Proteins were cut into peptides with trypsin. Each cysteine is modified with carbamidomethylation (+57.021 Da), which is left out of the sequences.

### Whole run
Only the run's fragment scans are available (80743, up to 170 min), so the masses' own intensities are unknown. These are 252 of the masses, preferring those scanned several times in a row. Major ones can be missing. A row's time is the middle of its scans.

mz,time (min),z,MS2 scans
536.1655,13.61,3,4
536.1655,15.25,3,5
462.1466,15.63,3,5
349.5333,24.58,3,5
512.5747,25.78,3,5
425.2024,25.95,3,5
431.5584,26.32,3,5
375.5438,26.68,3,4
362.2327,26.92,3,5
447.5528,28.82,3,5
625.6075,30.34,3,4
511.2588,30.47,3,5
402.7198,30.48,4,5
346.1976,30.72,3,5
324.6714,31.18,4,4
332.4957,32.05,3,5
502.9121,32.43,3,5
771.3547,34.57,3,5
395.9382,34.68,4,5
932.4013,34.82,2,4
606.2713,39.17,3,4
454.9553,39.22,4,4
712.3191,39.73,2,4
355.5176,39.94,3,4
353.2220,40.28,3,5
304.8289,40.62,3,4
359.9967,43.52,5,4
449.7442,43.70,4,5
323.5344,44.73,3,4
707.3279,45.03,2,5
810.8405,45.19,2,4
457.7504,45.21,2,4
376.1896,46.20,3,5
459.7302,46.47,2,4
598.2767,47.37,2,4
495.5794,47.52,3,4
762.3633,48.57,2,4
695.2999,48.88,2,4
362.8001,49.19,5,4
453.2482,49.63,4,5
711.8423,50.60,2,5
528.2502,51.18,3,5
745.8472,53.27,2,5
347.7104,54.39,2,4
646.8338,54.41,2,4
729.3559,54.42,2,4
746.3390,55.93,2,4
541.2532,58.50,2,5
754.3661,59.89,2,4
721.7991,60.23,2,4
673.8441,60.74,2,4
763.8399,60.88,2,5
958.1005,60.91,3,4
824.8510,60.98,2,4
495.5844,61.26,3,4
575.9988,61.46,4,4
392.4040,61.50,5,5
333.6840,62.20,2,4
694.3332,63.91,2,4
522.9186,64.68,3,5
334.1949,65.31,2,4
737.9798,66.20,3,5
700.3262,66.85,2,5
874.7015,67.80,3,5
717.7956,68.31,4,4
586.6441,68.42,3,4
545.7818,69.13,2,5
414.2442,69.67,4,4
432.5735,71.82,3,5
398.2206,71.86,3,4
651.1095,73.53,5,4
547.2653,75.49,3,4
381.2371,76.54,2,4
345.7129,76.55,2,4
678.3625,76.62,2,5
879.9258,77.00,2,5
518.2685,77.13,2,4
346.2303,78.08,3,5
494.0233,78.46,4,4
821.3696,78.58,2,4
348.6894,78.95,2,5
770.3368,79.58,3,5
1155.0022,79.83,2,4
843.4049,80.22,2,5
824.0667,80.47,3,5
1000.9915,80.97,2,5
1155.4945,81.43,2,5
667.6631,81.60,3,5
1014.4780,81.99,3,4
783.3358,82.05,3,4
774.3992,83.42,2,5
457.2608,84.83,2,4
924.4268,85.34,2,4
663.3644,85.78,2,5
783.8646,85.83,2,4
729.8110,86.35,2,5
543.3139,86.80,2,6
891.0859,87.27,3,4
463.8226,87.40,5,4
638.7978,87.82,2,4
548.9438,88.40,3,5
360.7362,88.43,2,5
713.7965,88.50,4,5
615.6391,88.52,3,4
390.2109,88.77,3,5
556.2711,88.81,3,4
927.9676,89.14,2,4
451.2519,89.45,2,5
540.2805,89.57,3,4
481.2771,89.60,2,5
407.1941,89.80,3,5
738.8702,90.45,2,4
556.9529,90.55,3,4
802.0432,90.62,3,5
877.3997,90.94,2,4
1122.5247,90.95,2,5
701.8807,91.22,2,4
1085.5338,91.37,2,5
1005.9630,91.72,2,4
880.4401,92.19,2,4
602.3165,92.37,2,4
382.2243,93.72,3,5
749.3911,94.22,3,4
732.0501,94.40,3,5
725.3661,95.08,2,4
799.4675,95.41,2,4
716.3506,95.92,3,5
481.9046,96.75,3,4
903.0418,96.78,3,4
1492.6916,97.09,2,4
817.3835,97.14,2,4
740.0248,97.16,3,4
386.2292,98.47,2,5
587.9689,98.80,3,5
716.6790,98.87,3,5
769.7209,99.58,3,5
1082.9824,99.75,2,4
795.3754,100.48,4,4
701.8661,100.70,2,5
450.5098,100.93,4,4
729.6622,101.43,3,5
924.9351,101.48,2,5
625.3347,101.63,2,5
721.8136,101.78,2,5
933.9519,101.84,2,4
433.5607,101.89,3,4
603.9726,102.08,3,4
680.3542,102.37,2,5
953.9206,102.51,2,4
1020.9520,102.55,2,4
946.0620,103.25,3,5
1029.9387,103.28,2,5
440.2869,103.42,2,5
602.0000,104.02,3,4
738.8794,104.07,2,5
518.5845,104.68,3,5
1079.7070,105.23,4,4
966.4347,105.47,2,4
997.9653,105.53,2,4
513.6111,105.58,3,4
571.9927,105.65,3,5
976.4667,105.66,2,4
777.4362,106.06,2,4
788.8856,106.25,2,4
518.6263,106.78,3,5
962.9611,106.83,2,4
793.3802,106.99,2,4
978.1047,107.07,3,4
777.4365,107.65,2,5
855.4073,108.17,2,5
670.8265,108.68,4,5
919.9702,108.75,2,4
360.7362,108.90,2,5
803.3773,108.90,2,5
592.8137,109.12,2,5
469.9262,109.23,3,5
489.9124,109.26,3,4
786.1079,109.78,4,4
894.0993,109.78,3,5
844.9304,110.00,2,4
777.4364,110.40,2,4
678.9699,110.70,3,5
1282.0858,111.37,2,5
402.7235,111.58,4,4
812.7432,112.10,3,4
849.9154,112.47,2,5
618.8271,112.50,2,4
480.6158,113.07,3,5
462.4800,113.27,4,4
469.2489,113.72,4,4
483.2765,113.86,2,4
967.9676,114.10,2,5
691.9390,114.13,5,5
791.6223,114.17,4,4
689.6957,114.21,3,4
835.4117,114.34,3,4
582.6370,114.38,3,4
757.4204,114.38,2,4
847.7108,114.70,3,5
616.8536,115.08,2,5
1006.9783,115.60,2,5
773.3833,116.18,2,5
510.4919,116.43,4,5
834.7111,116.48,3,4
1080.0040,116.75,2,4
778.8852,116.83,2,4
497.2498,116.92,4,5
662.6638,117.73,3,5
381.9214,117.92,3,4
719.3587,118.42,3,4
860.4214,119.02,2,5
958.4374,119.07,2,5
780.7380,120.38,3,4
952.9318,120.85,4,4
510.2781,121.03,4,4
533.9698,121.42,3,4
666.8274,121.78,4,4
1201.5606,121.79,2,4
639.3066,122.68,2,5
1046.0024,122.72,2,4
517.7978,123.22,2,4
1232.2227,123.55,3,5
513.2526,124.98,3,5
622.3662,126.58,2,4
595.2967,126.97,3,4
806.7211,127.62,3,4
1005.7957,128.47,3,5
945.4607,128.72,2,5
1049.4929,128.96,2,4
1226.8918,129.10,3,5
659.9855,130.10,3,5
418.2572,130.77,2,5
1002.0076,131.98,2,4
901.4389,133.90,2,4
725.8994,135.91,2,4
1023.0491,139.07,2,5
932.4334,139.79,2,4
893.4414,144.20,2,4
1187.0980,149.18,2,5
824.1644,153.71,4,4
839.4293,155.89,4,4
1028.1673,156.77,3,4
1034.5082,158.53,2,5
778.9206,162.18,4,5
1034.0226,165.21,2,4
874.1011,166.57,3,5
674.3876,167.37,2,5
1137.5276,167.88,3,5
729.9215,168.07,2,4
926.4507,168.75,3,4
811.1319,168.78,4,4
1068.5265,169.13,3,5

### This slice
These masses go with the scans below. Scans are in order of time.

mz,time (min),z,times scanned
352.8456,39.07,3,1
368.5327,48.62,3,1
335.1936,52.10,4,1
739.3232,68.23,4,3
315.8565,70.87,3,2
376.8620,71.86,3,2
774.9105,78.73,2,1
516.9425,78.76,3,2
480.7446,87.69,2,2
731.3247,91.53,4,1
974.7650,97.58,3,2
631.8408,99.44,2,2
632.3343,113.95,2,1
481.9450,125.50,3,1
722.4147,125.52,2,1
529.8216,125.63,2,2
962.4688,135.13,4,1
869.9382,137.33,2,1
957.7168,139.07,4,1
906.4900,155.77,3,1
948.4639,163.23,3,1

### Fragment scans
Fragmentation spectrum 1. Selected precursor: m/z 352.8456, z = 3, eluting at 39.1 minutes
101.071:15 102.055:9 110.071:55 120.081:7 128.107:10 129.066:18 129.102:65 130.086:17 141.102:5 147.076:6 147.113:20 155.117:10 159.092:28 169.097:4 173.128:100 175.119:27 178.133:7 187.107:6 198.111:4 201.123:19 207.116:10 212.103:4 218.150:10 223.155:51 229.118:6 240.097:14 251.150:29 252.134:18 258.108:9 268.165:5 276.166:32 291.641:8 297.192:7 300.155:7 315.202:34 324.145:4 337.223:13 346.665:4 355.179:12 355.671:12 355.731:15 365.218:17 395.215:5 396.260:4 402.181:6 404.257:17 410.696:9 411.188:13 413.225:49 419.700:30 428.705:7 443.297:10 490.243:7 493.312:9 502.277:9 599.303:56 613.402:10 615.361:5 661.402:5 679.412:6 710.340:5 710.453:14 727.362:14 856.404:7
Putative peptide: TVEQWHTR 0.99
Ions assigned:
101.07,imm(Q)
102.06,imm(E)
110.07,imm(H)
159.09,imm(W)
173.13,a2
175.12,y1
198.11,y3-H2O²⁺
201.12,b2
207.12,y3²⁺
229.12,internal VE
240.10,internal EQ-H2O
258.11,internal EQ
276.17,y2
291.64,y4-NH3²⁺
300.16,y4²⁺
324.15,internal WH
355.18,y5-H2O²⁺
355.67,y5-NH3²⁺
395.22,y3-H2O
413.23,y3
419.70,y6-H2O²⁺
428.71,y6²⁺
599.30,y4
710.34,y5-NH3
727.36,y5
856.40,y6

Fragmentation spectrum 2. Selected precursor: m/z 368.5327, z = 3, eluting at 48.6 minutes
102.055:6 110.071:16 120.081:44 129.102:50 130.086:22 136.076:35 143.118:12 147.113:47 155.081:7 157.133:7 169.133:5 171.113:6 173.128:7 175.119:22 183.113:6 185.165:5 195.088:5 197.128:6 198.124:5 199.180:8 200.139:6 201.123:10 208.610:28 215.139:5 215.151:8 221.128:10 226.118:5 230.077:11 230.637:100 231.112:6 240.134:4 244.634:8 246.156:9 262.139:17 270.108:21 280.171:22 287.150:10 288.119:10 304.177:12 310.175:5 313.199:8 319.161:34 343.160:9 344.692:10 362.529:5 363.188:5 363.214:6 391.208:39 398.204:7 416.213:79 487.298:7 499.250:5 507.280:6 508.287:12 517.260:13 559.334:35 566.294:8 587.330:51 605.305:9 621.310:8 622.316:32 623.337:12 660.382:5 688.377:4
Putative peptide: FRSPVTPGDK 0.99
Ions assigned:
120.08,imm(F)
129.10,y1-H2O
130.09,y1-NH3
147.11,y1
155.08,internal PG
169.13,internal PV-CO
173.13,internal VT-CO
183.11,internal VT-H2O
197.13,internal PV
201.12,internal VT
208.61,y4²⁺
244.63,b4²⁺
262.14,y2
270.11,internal PGD
287.15,b2-NH3
304.18,b2
319.16,y3
344.69,b6²⁺
362.53,prec-H2O³⁺
363.21,a3
391.21,b3
398.20,y4-H2O
416.21,y4
499.25,y5-H2O
517.26,y5
559.33,a5
587.33,b5
660.38,a6
688.38,b6

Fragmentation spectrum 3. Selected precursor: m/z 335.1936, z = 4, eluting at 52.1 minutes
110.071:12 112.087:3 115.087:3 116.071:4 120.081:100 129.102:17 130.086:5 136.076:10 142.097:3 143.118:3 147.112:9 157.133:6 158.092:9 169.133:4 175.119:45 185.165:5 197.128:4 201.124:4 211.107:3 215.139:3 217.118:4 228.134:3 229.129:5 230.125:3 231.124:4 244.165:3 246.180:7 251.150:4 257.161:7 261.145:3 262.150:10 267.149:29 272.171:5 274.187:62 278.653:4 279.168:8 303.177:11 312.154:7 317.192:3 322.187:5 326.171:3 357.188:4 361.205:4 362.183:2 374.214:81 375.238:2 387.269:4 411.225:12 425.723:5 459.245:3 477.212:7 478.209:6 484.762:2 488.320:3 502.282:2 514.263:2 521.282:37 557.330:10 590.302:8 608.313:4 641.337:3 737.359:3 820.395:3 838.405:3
Putative peptide: no peptide assigned

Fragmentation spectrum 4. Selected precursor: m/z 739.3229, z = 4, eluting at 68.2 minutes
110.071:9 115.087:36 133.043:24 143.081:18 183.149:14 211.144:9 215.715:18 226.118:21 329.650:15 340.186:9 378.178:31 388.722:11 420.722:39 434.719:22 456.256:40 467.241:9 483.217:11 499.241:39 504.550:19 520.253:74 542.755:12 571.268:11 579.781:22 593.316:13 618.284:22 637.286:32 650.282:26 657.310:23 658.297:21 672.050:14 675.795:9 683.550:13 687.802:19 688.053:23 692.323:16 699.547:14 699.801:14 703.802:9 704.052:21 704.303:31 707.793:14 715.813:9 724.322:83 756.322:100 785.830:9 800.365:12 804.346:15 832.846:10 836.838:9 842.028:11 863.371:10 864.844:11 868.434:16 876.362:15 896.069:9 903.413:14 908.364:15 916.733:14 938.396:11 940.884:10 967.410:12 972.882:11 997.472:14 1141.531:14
Putative peptide: AAPQM(ox)REPIESGCPDGFQYM(diox)HPTMR 0.20; or AAPQM(ox)REPIESGCPDGFQYMHPTM(diox)R 0.15
The peaks do not settle the modification site.
Ions assigned for the first candidate:
110.07,imm(H)
115.09,a2
133.04,imm(C(cam))
143.08,b2
340.19,internal EPI
504.55,y12³⁺
650.28,y10²⁺
658.30,internal PQM(ox)RE
703.80,y23⁴⁺
704.05,y23⁴⁺ 13C
704.30,y23⁴⁺ 13C2
707.79,y11²⁺
756.32,y12²⁺
800.37,b7
804.35,y6
864.84,y14²⁺
908.36,y15²⁺
967.41,y7
972.88,y16²⁺

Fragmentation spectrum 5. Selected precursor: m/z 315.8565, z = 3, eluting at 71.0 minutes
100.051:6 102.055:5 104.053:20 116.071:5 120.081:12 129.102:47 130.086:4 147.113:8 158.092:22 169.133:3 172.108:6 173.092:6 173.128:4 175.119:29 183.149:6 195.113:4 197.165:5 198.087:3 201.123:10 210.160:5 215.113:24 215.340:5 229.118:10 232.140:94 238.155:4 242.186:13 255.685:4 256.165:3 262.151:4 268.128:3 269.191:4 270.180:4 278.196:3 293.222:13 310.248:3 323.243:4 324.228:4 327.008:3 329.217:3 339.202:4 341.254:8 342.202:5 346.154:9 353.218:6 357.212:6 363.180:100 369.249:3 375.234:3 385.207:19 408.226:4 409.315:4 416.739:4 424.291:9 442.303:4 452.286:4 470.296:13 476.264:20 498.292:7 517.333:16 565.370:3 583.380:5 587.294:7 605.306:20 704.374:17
Putative peptide: LKVELMGR 0.99
Ions assigned:
102.06,imm(E)
104.05,imm(M)
158.09,y1-NH3
175.12,y1
201.12,internal VE-CO
215.11,y2-NH3
229.12,internal VE
232.14,y2
242.19,b2
323.24,b3-H2O
324.23,b3-NH3
339.20,internal KVE-H2O
341.25,b3
342.20,internal VEL
346.15,y3-NH3
357.21,internal KVE
363.18,y3
408.23,y7-NH3²⁺
416.74,y7²⁺
442.30,a4
452.29,b4-H2O
470.30,b4
476.26,y4
565.37,b5-H2O
583.38,b5
587.29,y5-H2O
605.31,y5
704.37,y6

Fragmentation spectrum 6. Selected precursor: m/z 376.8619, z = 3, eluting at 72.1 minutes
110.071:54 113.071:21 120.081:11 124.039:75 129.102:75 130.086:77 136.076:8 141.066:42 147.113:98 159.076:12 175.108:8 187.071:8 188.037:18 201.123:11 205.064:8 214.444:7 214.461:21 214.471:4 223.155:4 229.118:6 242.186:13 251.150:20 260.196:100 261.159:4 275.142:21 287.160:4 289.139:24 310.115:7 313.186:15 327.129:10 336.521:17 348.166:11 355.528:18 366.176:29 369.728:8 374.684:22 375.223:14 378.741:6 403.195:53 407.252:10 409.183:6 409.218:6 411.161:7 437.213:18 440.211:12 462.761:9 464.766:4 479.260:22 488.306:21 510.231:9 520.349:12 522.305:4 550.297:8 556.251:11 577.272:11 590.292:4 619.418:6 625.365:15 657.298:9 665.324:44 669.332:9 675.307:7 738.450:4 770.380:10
Putative peptide: GM(ox)GELHLDIK 0.99
Ions assigned:
110.07,imm(H)
129.10,y1-H2O
130.09,y1-NH3
141.07,b2-CH4SO
147.11,y1
205.06,b2
242.19,y2-H2O
260.20,y2
313.19,y5²⁺
327.13,b4-CH4SO
355.53,prec-CH4SO³⁺
366.18,internal HLD
369.73,y6²⁺
375.22,y3
437.21,internal GELH
440.21,b5-CH4SO
462.76,y8²⁺
479.26,internal LHLD
488.31,y4
577.27,b6-CH4SO
625.37,y5
738.45,y6

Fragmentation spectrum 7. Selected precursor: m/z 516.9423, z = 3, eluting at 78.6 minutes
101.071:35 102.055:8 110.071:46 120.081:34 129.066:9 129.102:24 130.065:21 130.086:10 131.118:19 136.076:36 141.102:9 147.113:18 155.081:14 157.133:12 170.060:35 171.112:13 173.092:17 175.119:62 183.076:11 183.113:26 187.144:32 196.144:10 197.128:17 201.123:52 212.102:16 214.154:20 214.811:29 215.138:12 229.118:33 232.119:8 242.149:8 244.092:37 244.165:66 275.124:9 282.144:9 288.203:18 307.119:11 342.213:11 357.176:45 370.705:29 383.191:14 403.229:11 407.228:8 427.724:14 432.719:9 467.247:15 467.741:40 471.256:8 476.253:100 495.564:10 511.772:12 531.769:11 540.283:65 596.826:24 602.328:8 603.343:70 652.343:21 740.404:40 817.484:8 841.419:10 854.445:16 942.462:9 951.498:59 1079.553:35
Putative peptide: LDQIGAPNHSILDR 0.99
Ions assigned:
101.07,imm(Q)
110.07,imm(H)
129.07,internal GA
171.11,internal IG
175.12,y1
201.12,a2
212.10,internal PN
214.15,internal QI-CO
229.12,b2
242.15,internal QI
244.09,internal DQ
357.18,b3
370.71,y6²⁺
403.23,y3
427.72,y7²⁺
467.25,y8-H2O²⁺
467.74,y8-NH3²⁺
476.25,y8²⁺
511.77,y9²⁺
531.77,y10-NH3²⁺
540.28,y10²⁺
596.83,y11²⁺
603.34,y5
652.34,y12-NH3²⁺
740.40,y6
854.45,y7
951.50,y8
1079.55,y10

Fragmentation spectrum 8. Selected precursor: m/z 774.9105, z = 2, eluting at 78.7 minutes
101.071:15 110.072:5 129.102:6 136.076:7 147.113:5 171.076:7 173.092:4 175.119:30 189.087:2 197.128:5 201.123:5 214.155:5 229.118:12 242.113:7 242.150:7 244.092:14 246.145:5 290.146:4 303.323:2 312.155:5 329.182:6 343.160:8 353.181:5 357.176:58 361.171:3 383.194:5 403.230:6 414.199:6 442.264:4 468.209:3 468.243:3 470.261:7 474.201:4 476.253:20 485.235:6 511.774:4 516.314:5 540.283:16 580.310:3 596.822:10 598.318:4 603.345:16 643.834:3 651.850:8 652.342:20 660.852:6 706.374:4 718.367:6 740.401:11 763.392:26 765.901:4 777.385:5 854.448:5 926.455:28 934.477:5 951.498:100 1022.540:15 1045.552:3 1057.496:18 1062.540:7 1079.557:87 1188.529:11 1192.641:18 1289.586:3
Same neutral mass as scan 7, in a different charge state and at about the same time. The peaks in common include scan 7's y6, y7, y8, y8²⁺, y9²⁺, y10, y10²⁺ and y11²⁺.
Putative peptide: LDQIGAPNHSILDR 0.99
Ions assigned:
101.07,imm(Q)
110.07,imm(H)
175.12,y1
201.12,a2
214.16,internal QI-CO
229.12,b2
242.15,internal QI
244.09,internal DQ
290.15,y2
329.18,a3
357.18,b3
403.23,y3
414.20,internal DQIG
442.26,a4
470.26,b4
476.25,y8²⁺
511.77,y9²⁺
516.31,y4
540.28,y10²⁺
580.31,b6-H2O
596.82,y11²⁺
598.32,b6
603.35,y5
651.85,y12-H2O²⁺
652.34,y12-NH3²⁺
660.85,y12²⁺
718.37,y13²⁺
740.40,y6
765.90,prec-H2O²⁺
854.45,y7
934.48,y8-NH3
951.50,y8
1022.54,y9
1062.54,y10-NH3
1079.56,y10
1192.64,y11
Likely also present: STATMMYGTVETTR [z=2] - b2 189.09, b4 361.17, y6 706.37, y7 763.39, y8 926.46, y9 1057.50, y10 1188.53, y11 1289.59

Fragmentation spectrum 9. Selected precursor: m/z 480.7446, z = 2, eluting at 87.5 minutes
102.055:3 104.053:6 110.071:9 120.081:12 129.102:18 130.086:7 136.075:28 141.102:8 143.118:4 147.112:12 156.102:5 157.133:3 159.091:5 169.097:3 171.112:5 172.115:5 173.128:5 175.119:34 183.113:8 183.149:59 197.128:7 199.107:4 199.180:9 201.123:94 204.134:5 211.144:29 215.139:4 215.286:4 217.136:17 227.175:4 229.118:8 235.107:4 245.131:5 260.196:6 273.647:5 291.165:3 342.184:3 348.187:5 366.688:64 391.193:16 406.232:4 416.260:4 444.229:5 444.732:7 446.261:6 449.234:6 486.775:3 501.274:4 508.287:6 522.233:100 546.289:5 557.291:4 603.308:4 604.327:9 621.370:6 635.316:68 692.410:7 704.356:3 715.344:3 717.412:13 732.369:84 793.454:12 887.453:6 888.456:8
Putative peptide: DIPLMTDR 0.85; or DLPLMTDR 0.10
The I/L forms fit the peaks equally well.
Ions assigned for the first candidate:
104.05,imm(M)
175.12,y1
183.15,internal IP-CO
201.12,a2
211.14,internal IP
217.14,internal LM-CO
229.12,b2
245.13,internal LM
342.18,internal PLM
366.69,y6²⁺
391.19,y3
522.23,y4
635.32,y5
715.34,y6-NH3
732.37,y6

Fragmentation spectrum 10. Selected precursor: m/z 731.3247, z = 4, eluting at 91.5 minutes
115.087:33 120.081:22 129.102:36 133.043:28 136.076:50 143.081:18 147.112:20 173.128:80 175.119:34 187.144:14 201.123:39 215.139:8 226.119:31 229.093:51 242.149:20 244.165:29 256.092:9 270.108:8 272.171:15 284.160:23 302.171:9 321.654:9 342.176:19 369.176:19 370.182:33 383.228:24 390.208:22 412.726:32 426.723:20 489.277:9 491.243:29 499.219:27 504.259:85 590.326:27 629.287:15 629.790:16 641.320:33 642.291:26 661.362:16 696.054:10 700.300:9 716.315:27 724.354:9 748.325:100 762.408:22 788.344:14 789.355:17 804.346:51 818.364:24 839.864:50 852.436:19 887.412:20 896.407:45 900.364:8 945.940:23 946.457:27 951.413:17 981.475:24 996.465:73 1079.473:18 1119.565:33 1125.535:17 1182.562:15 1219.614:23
Putative peptide: AAPQMREPIESGCPDGFQYM(ox)HPTMR 0.90
Ions assigned:
115.09,a2
120.08,imm(F)
133.04,imm(C(cam))
136.08,imm(Y)
143.08,b2
175.12,y1
270.11,internal PDG
499.22,y12³⁺
504.26,y4
641.32,y5
642.29,y10²⁺
724.35,y6-CH4SO
748.33,y12²⁺
839.86,b16-H2O²⁺
887.41,y7-CH4SO
900.36,y15²⁺
951.41,y7
1079.47,y8

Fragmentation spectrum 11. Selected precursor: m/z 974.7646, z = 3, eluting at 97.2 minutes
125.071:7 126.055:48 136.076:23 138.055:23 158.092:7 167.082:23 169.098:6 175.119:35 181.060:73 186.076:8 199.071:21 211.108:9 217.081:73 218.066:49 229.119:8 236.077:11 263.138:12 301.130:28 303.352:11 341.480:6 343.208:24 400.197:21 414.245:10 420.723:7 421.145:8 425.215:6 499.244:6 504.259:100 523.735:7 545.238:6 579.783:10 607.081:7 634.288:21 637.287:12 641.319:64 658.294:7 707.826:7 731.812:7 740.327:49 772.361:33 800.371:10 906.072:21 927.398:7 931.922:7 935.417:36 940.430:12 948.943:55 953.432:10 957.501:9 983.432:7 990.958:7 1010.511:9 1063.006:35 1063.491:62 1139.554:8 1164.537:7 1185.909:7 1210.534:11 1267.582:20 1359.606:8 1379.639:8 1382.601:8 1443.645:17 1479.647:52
The same neutral mass as scan 10, in a different charge state, but 6 min later. A modification may sit on another residue here, which would move the fragments between the two sites. Recurring here: scan 10's y1, y4 and y5.
Putative peptide: AAPQM(ox)REPIESGCPDGFQYMHPTMR 0.99
Ions assigned:
125.07,b2-H2O
136.08,imm(Y)
158.09,y1-NH3
169.10,internal AP
175.12,y1
199.07,internal ES-H2O
217.08,internal ES
504.26,y4
523.74,y8-NH3²⁺
545.24,internal PDGFQ
634.29,y10²⁺
641.32,y5
658.29,internal PQM(ox)RE
731.81,y12-NH3²⁺
740.33,y12²⁺
772.36,y6
800.37,b7
935.42,y7
953.43,prec-CH4SO³⁺
1010.51,b9
1063.49,y8
1139.55,b10
1210.53,y9
1267.58,y10
1379.64,b13-CH4SO
1382.60,y11
1443.65,b13
1479.65,y12

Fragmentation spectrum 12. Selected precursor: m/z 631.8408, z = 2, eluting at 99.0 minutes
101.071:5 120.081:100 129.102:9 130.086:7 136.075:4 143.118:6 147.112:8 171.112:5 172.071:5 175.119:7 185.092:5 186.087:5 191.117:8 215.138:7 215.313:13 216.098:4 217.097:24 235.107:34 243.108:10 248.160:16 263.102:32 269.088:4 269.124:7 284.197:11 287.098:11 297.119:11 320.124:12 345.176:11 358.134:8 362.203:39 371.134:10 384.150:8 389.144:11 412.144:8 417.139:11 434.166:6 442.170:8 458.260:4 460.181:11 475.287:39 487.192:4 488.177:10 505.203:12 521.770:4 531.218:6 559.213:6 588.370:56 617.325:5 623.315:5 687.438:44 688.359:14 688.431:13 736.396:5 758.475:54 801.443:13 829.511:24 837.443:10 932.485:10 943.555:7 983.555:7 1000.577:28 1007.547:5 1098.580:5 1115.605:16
Putative peptide: FDGNAAVILNTK 0.99
Ions assigned:
120.08,imm(F)
129.10,y1-H2O
130.09,y1-NH3
143.12,internal AV-CO
147.11,y1
171.11,internal AV
172.07,internal GN
186.09,internal NA
216.10,internal NT
235.11,a2
243.11,internal GNA
248.16,y2
263.10,b2
284.20,internal AVI
287.10,internal DGN
320.12,b3
345.18,y3-NH3
358.13,internal DGNA
362.20,y3
417.14,b4-NH3
434.17,b4
458.26,y4-NH3
475.29,y4
487.19,b5-H2O
488.18,b5-NH3
505.20,b5
559.21,b6-NH3
588.37,y5
687.44,y6
758.48,y7
829.51,y8
943.56,y9
983.56,y10-NH3
1000.58,y10
1115.61,y11
Likely also present: EQGITIDVAYR [z=2] - y1 175.12, y5 623.32, y6 736.40, y7 837.44, y9 1007.55

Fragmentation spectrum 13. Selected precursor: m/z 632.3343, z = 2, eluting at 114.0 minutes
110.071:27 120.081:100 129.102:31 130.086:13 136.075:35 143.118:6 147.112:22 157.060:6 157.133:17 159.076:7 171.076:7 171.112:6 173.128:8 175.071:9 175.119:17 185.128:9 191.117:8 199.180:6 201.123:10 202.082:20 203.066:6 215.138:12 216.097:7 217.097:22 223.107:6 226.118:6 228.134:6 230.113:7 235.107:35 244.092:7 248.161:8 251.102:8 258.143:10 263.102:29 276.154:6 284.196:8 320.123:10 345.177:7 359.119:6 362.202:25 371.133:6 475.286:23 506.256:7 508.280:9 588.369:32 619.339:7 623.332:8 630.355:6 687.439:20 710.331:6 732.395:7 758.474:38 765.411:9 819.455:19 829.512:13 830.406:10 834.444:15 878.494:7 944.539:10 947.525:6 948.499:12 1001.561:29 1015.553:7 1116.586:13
Against scan 12, the neutral mass is about 0.99 Da heavier. The peaks in common include scan 12's y1, y2, y3, y4, y5, y6, y7 and y8. Shifted by that mass: that scan's y9 to 944.54, y10 to 1001.56, y11 to 1116.59.
Putative peptide: FDGN(deam)AAVILNTK 0.99
Ions assigned:
120.08,imm(F)
129.10,y1-H2O
130.09,y1-NH3
143.12,internal AV-CO
147.11,y1
171.11,internal AV
216.10,internal NT
228.13,internal LN
235.11,a2
244.09,internal GN(deam)A
248.16,y2
263.10,b2
284.20,internal AVI
320.12,b3
345.18,y3-NH3
359.12,internal DGN(deam)A
362.20,y3
475.29,y4
588.37,y5
623.33,prec-H2O²⁺
687.44,y6
758.47,y7
829.51,y8
944.54,y9
1001.56,y10
1116.59,y11

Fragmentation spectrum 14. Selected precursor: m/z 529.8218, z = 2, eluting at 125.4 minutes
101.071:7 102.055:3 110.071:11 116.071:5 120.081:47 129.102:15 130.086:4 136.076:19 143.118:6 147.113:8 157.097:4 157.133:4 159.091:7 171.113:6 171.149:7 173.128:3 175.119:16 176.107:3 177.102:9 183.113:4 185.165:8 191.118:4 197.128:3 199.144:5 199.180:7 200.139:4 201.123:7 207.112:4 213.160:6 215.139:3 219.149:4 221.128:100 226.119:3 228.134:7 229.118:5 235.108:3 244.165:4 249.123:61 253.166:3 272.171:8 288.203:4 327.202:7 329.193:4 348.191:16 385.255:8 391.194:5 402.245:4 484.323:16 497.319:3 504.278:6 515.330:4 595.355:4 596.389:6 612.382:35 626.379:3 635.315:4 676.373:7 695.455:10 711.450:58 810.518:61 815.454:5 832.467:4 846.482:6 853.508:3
Putative peptide: TFVVQVLRP 0.99
Ions assigned:
101.07,imm(Q)
116.07,y1
120.08,imm(F)
171.15,internal VV-CO
185.17,internal VL-CO
199.14,internal VV
200.14,internal VQ-CO
213.16,internal VL
221.13,a2
228.13,internal VQ
249.12,b2
272.17,y2
327.20,internal VVQ
348.19,b3
385.26,y3
484.32,y4
497.32,internal QVLR
595.36,y5-NH3
612.38,y5
711.45,y6
810.52,y7

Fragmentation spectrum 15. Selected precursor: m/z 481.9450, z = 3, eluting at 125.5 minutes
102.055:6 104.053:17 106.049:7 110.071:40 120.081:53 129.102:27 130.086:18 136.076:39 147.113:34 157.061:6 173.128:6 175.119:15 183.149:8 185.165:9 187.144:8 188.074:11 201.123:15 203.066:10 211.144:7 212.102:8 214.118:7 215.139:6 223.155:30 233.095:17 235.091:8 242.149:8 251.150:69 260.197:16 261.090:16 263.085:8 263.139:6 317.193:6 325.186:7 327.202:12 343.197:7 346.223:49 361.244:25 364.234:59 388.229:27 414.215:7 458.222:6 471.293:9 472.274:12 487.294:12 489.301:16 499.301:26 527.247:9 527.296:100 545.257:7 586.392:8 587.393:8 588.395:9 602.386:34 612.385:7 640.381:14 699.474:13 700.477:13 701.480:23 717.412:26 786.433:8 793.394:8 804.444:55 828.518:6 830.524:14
Putative peptide: HLLYISDLQTLK 0.99
Ions assigned:
110.07,imm(H)
129.10,y1-H2O
130.09,y1-NH3
136.08,imm(Y)
147.11,y1
173.13,internal IS-CO
187.14,internal TL-CO
201.12,internal IS
203.07,internal SD
215.14,internal TL
223.16,a2
242.15,internal LQ
251.15,b2
260.20,y2
325.19,internal LQT-H2O
343.20,internal LQT
346.22,b3-H2O
361.24,y3
364.23,b3
458.22,internal DLQT
471.29,y4-H2O
472.27,y4-NH3
489.30,y4
499.30,a4
527.30,b4
602.39,y5
612.39,a5
640.38,b5
717.41,y6
786.43,y7-H2O
804.44,y7

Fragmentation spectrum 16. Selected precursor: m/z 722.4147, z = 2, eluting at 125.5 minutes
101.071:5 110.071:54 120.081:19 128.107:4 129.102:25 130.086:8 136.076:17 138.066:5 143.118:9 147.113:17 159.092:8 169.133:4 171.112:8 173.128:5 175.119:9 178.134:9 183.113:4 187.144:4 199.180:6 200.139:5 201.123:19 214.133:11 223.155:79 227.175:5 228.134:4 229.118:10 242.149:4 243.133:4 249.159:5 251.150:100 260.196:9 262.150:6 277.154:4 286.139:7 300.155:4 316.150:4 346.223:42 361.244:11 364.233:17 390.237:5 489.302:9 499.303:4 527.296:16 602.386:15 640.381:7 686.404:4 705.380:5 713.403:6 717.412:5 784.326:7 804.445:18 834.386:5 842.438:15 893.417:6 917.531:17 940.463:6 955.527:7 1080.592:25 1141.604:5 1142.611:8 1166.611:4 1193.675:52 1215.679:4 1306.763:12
Same neutral mass as scan 15, in a different charge state and at about the same time. Recurring here: that scan's b5, y1, y2, y3, y4, y5, y6 and y7.
Putative peptide: HLLYISDLQTLK 0.99
Ions assigned:
101.07,imm(Q)
110.07,imm(H)
129.10,y1-H2O
130.09,y1-NH3
136.08,imm(Y)
147.11,y1
173.13,internal IS-CO
183.11,internal IS-H2O
199.18,internal LL-CO
201.12,internal IS
223.16,a2
227.18,internal LL
229.12,internal DL
242.15,internal LQ
249.16,internal LY-CO
251.15,b2
260.20,y2
277.15,internal LY
316.15,internal ISD
346.22,b3-H2O
361.24,y3
364.23,b3
390.24,internal LLY
489.30,y4
499.30,a4
527.30,b4
602.39,y5
640.38,b5
713.40,prec-H2O²⁺
717.41,y6
804.45,y7
842.44,b7
917.53,y8
955.53,b8
1080.59,y9
1166.61,b10-H2O
1193.68,y10
1306.76,y11

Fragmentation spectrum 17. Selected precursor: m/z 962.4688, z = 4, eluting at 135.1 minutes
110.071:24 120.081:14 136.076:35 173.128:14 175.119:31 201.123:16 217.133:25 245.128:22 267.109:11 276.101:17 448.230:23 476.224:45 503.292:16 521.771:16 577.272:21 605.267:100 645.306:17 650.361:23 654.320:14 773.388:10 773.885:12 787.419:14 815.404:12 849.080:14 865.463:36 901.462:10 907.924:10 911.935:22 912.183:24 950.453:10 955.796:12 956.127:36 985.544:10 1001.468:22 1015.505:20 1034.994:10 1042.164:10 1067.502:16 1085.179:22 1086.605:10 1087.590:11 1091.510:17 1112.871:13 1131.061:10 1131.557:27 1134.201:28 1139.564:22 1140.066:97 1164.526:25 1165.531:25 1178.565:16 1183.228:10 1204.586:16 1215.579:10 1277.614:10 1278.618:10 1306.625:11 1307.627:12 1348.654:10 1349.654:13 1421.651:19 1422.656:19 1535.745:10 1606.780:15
Putative peptide: LSPFFENLNFERDDNTM(ox)VINFGPQHPSAHGQLR at M+3 0.55
Ions assigned:
110.07,imm(H)
120.08,imm(F)
173.13,a2
175.12,y1
201.12,b2
773.39,y14²⁺
773.89,y14²⁺ 13C
865.46,y8
1421.65,b24²⁺

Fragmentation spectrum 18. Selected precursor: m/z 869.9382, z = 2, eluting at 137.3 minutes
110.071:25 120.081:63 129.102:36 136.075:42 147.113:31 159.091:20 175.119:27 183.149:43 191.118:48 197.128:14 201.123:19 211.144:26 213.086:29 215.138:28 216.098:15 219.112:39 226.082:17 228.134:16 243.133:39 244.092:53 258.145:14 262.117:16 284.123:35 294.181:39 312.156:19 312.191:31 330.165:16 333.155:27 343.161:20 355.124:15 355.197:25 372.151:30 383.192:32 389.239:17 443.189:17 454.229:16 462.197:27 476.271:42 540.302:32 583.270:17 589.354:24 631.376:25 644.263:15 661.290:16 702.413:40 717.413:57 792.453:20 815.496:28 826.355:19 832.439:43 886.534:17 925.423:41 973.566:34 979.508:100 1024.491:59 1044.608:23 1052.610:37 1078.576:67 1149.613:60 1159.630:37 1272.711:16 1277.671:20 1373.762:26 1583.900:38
Putative peptide: AFNEQAVFDGALSLEK 0.99
Ions assigned:
120.08,imm(F)
129.10,y1-H2O
147.11,y1
191.12,a2
219.11,b2
244.09,internal DGA
258.15,y2-H2O
312.16,internal SLE-H2O
330.17,internal SLE
333.16,b3
372.15,internal NEQ
389.24,y3
443.19,internal NEQA
462.20,b4
476.27,y4
589.35,y5
644.26,b6-NH3
661.29,b6
717.41,y7
832.44,y8
979.51,y9
1078.58,y10
1149.61,y11
1277.67,y12

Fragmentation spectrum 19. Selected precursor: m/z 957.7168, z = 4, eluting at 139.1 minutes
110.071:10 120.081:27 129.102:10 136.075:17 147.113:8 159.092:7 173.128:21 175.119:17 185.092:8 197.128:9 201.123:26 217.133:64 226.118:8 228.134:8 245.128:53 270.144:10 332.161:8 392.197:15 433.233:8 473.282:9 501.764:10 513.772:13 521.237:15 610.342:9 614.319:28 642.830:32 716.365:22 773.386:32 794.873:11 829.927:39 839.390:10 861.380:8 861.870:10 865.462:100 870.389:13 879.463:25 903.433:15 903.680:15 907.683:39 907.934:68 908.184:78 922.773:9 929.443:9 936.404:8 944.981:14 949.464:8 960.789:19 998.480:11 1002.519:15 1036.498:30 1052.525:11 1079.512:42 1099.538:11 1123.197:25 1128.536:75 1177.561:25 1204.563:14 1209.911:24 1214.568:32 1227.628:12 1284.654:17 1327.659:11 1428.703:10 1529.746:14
Putative peptide: LSPFFENLNFERDDNTMVINFGPQHPSAHGQLR 0.99
Ions assigned:
110.07,imm(H)
120.08,imm(F)
173.13,a2
175.12,y1
185.09,internal SP
201.12,b2
217.13,internal PF-CO
226.12,internal PQ
228.13,internal NL
245.13,internal PF
332.16,internal SPF
392.20,internal PFF
433.23,y8²⁺
473.28,y4
501.76,y9²⁺
521.24,internal PFFE
610.34,y5
614.32,y11²⁺
642.83,y12²⁺
716.37,y13²⁺
773.39,y14²⁺
829.93,y15²⁺
865.46,y8
879.46,y16²⁺
907.68,y31⁴⁺
907.93,y31⁴⁺ 13C
908.18,y31⁴⁺ 13C2
922.77,y24³⁺
929.44,y32⁴⁺
944.98,y17²⁺
960.79,y25³⁺
998.48,y26³⁺
1002.52,y9
1036.50,y27³⁺
1052.53,y19²⁺
1079.51,y28³⁺
1128.54,y29³⁺
1177.56,y30³⁺
1209.91,y31³⁺
1227.63,y11
1284.65,y12

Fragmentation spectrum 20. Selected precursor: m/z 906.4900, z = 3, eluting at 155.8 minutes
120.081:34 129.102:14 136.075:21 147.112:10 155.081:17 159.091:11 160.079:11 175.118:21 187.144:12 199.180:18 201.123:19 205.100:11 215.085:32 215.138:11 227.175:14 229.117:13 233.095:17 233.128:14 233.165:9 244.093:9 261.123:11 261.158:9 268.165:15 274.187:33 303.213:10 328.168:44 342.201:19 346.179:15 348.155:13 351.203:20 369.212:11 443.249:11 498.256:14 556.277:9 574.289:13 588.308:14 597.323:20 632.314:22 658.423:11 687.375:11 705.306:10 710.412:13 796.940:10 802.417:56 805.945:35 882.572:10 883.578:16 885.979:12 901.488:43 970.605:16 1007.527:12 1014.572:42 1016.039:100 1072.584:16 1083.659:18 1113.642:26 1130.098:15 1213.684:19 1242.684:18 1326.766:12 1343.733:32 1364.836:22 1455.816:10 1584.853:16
Putative peptide: MTLIDIPYSVEELNT(fo)AQLELIRK 0.85
Ions assigned:
129.10,y1-H2O
136.08,imm(Y)
147.11,y1
205.10,a2
215.09,b2-H2O
233.10,b2
303.21,y2
328.17,b3-H2O
342.20,internal LID
346.18,b3
348.16,internal PYS
443.25,internal TLID
556.28,b5-H2O
574.29,b5
658.42,y5
687.38,b6
705.31,internal PYSVEE
885.98,y15²⁺
970.61,y8
1007.53,y17-NH3²⁺
1016.04,y17²⁺
1072.58,y18²⁺
1130.10,y19²⁺
1213.68,y10
1326.77,y11
1455.82,y12
1584.85,y13

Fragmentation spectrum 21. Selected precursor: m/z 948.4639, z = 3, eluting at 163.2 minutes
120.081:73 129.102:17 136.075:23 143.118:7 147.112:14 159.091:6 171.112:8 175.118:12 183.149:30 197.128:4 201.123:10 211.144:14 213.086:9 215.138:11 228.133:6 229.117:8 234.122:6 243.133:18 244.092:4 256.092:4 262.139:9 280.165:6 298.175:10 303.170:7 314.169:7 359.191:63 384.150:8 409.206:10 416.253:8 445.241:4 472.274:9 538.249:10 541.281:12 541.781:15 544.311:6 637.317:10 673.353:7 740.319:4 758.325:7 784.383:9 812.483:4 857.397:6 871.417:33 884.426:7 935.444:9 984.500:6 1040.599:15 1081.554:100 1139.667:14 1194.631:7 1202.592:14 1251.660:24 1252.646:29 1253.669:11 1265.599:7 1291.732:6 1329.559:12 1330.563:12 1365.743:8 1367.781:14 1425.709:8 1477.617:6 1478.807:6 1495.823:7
Putative peptide: VENTGAHDTYGAGGFLGIPISFVEFDK at M+2 0.99
Ions assigned:
120.08,imm(F)
129.10,y1-H2O
136.08,imm(Y)
143.12,internal LG-CO
147.11,y1
171.11,internal LG
183.15,internal IP-CO
201.12,a2
211.14,internal IP
229.12,b2
244.09,internal EN
262.14,y2
280.17,internal PIS-H2O
298.18,internal PIS
409.21,y3
445.24,internal PISF
538.25,y4
541.28,y9²⁺
541.78,y9²⁺ 13C
544.31,internal PISFV
637.32,y5
673.35,internal PISFVE
784.38,y6
871.42,y7
984.50,y8
1081.55,y9
1194.63,y10
1251.66,y11
1330.56,b14
1477.62,b15

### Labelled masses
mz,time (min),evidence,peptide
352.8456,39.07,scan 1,TVEQWHTR
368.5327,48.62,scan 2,FRSPVTPGDK
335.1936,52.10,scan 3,unknown
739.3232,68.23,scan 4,AAPQM(ox)REPIESGCPDGFQYM(diox)HPTMR (only a guess)
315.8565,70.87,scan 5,LKVELMGR
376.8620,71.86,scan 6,GM(ox)GELHLDIK
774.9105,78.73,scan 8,LDQIGAPNHSILDR
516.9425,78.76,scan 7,LDQIGAPNHSILDR
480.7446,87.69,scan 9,DIPLMTDR
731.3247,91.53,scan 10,AAPQMREPIESGCPDGFQYM(ox)HPTMR
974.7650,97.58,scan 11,AAPQM(ox)REPIESGCPDGFQYMHPTMR
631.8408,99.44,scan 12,FDGNAAVILNTK
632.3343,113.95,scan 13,FDGN(deam)AAVILNTK
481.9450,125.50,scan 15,HLLYISDLQTLK
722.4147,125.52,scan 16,HLLYISDLQTLK
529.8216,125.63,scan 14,TFVVQVLRP
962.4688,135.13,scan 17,LSPFFENLNFERDDNTM(ox)VINFGPQHPSAHGQLR at M+3 (uncertain)
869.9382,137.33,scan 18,AFNEQAVFDGALSLEK
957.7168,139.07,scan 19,LSPFFENLNFERDDNTMVINFGPQHPSAHGQLR
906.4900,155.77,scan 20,MTLIDIPYSVEELNT(fo)AQLELIRK
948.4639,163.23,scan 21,VENTGAHDTYGAGGFLGIPISFVEFDK at M+2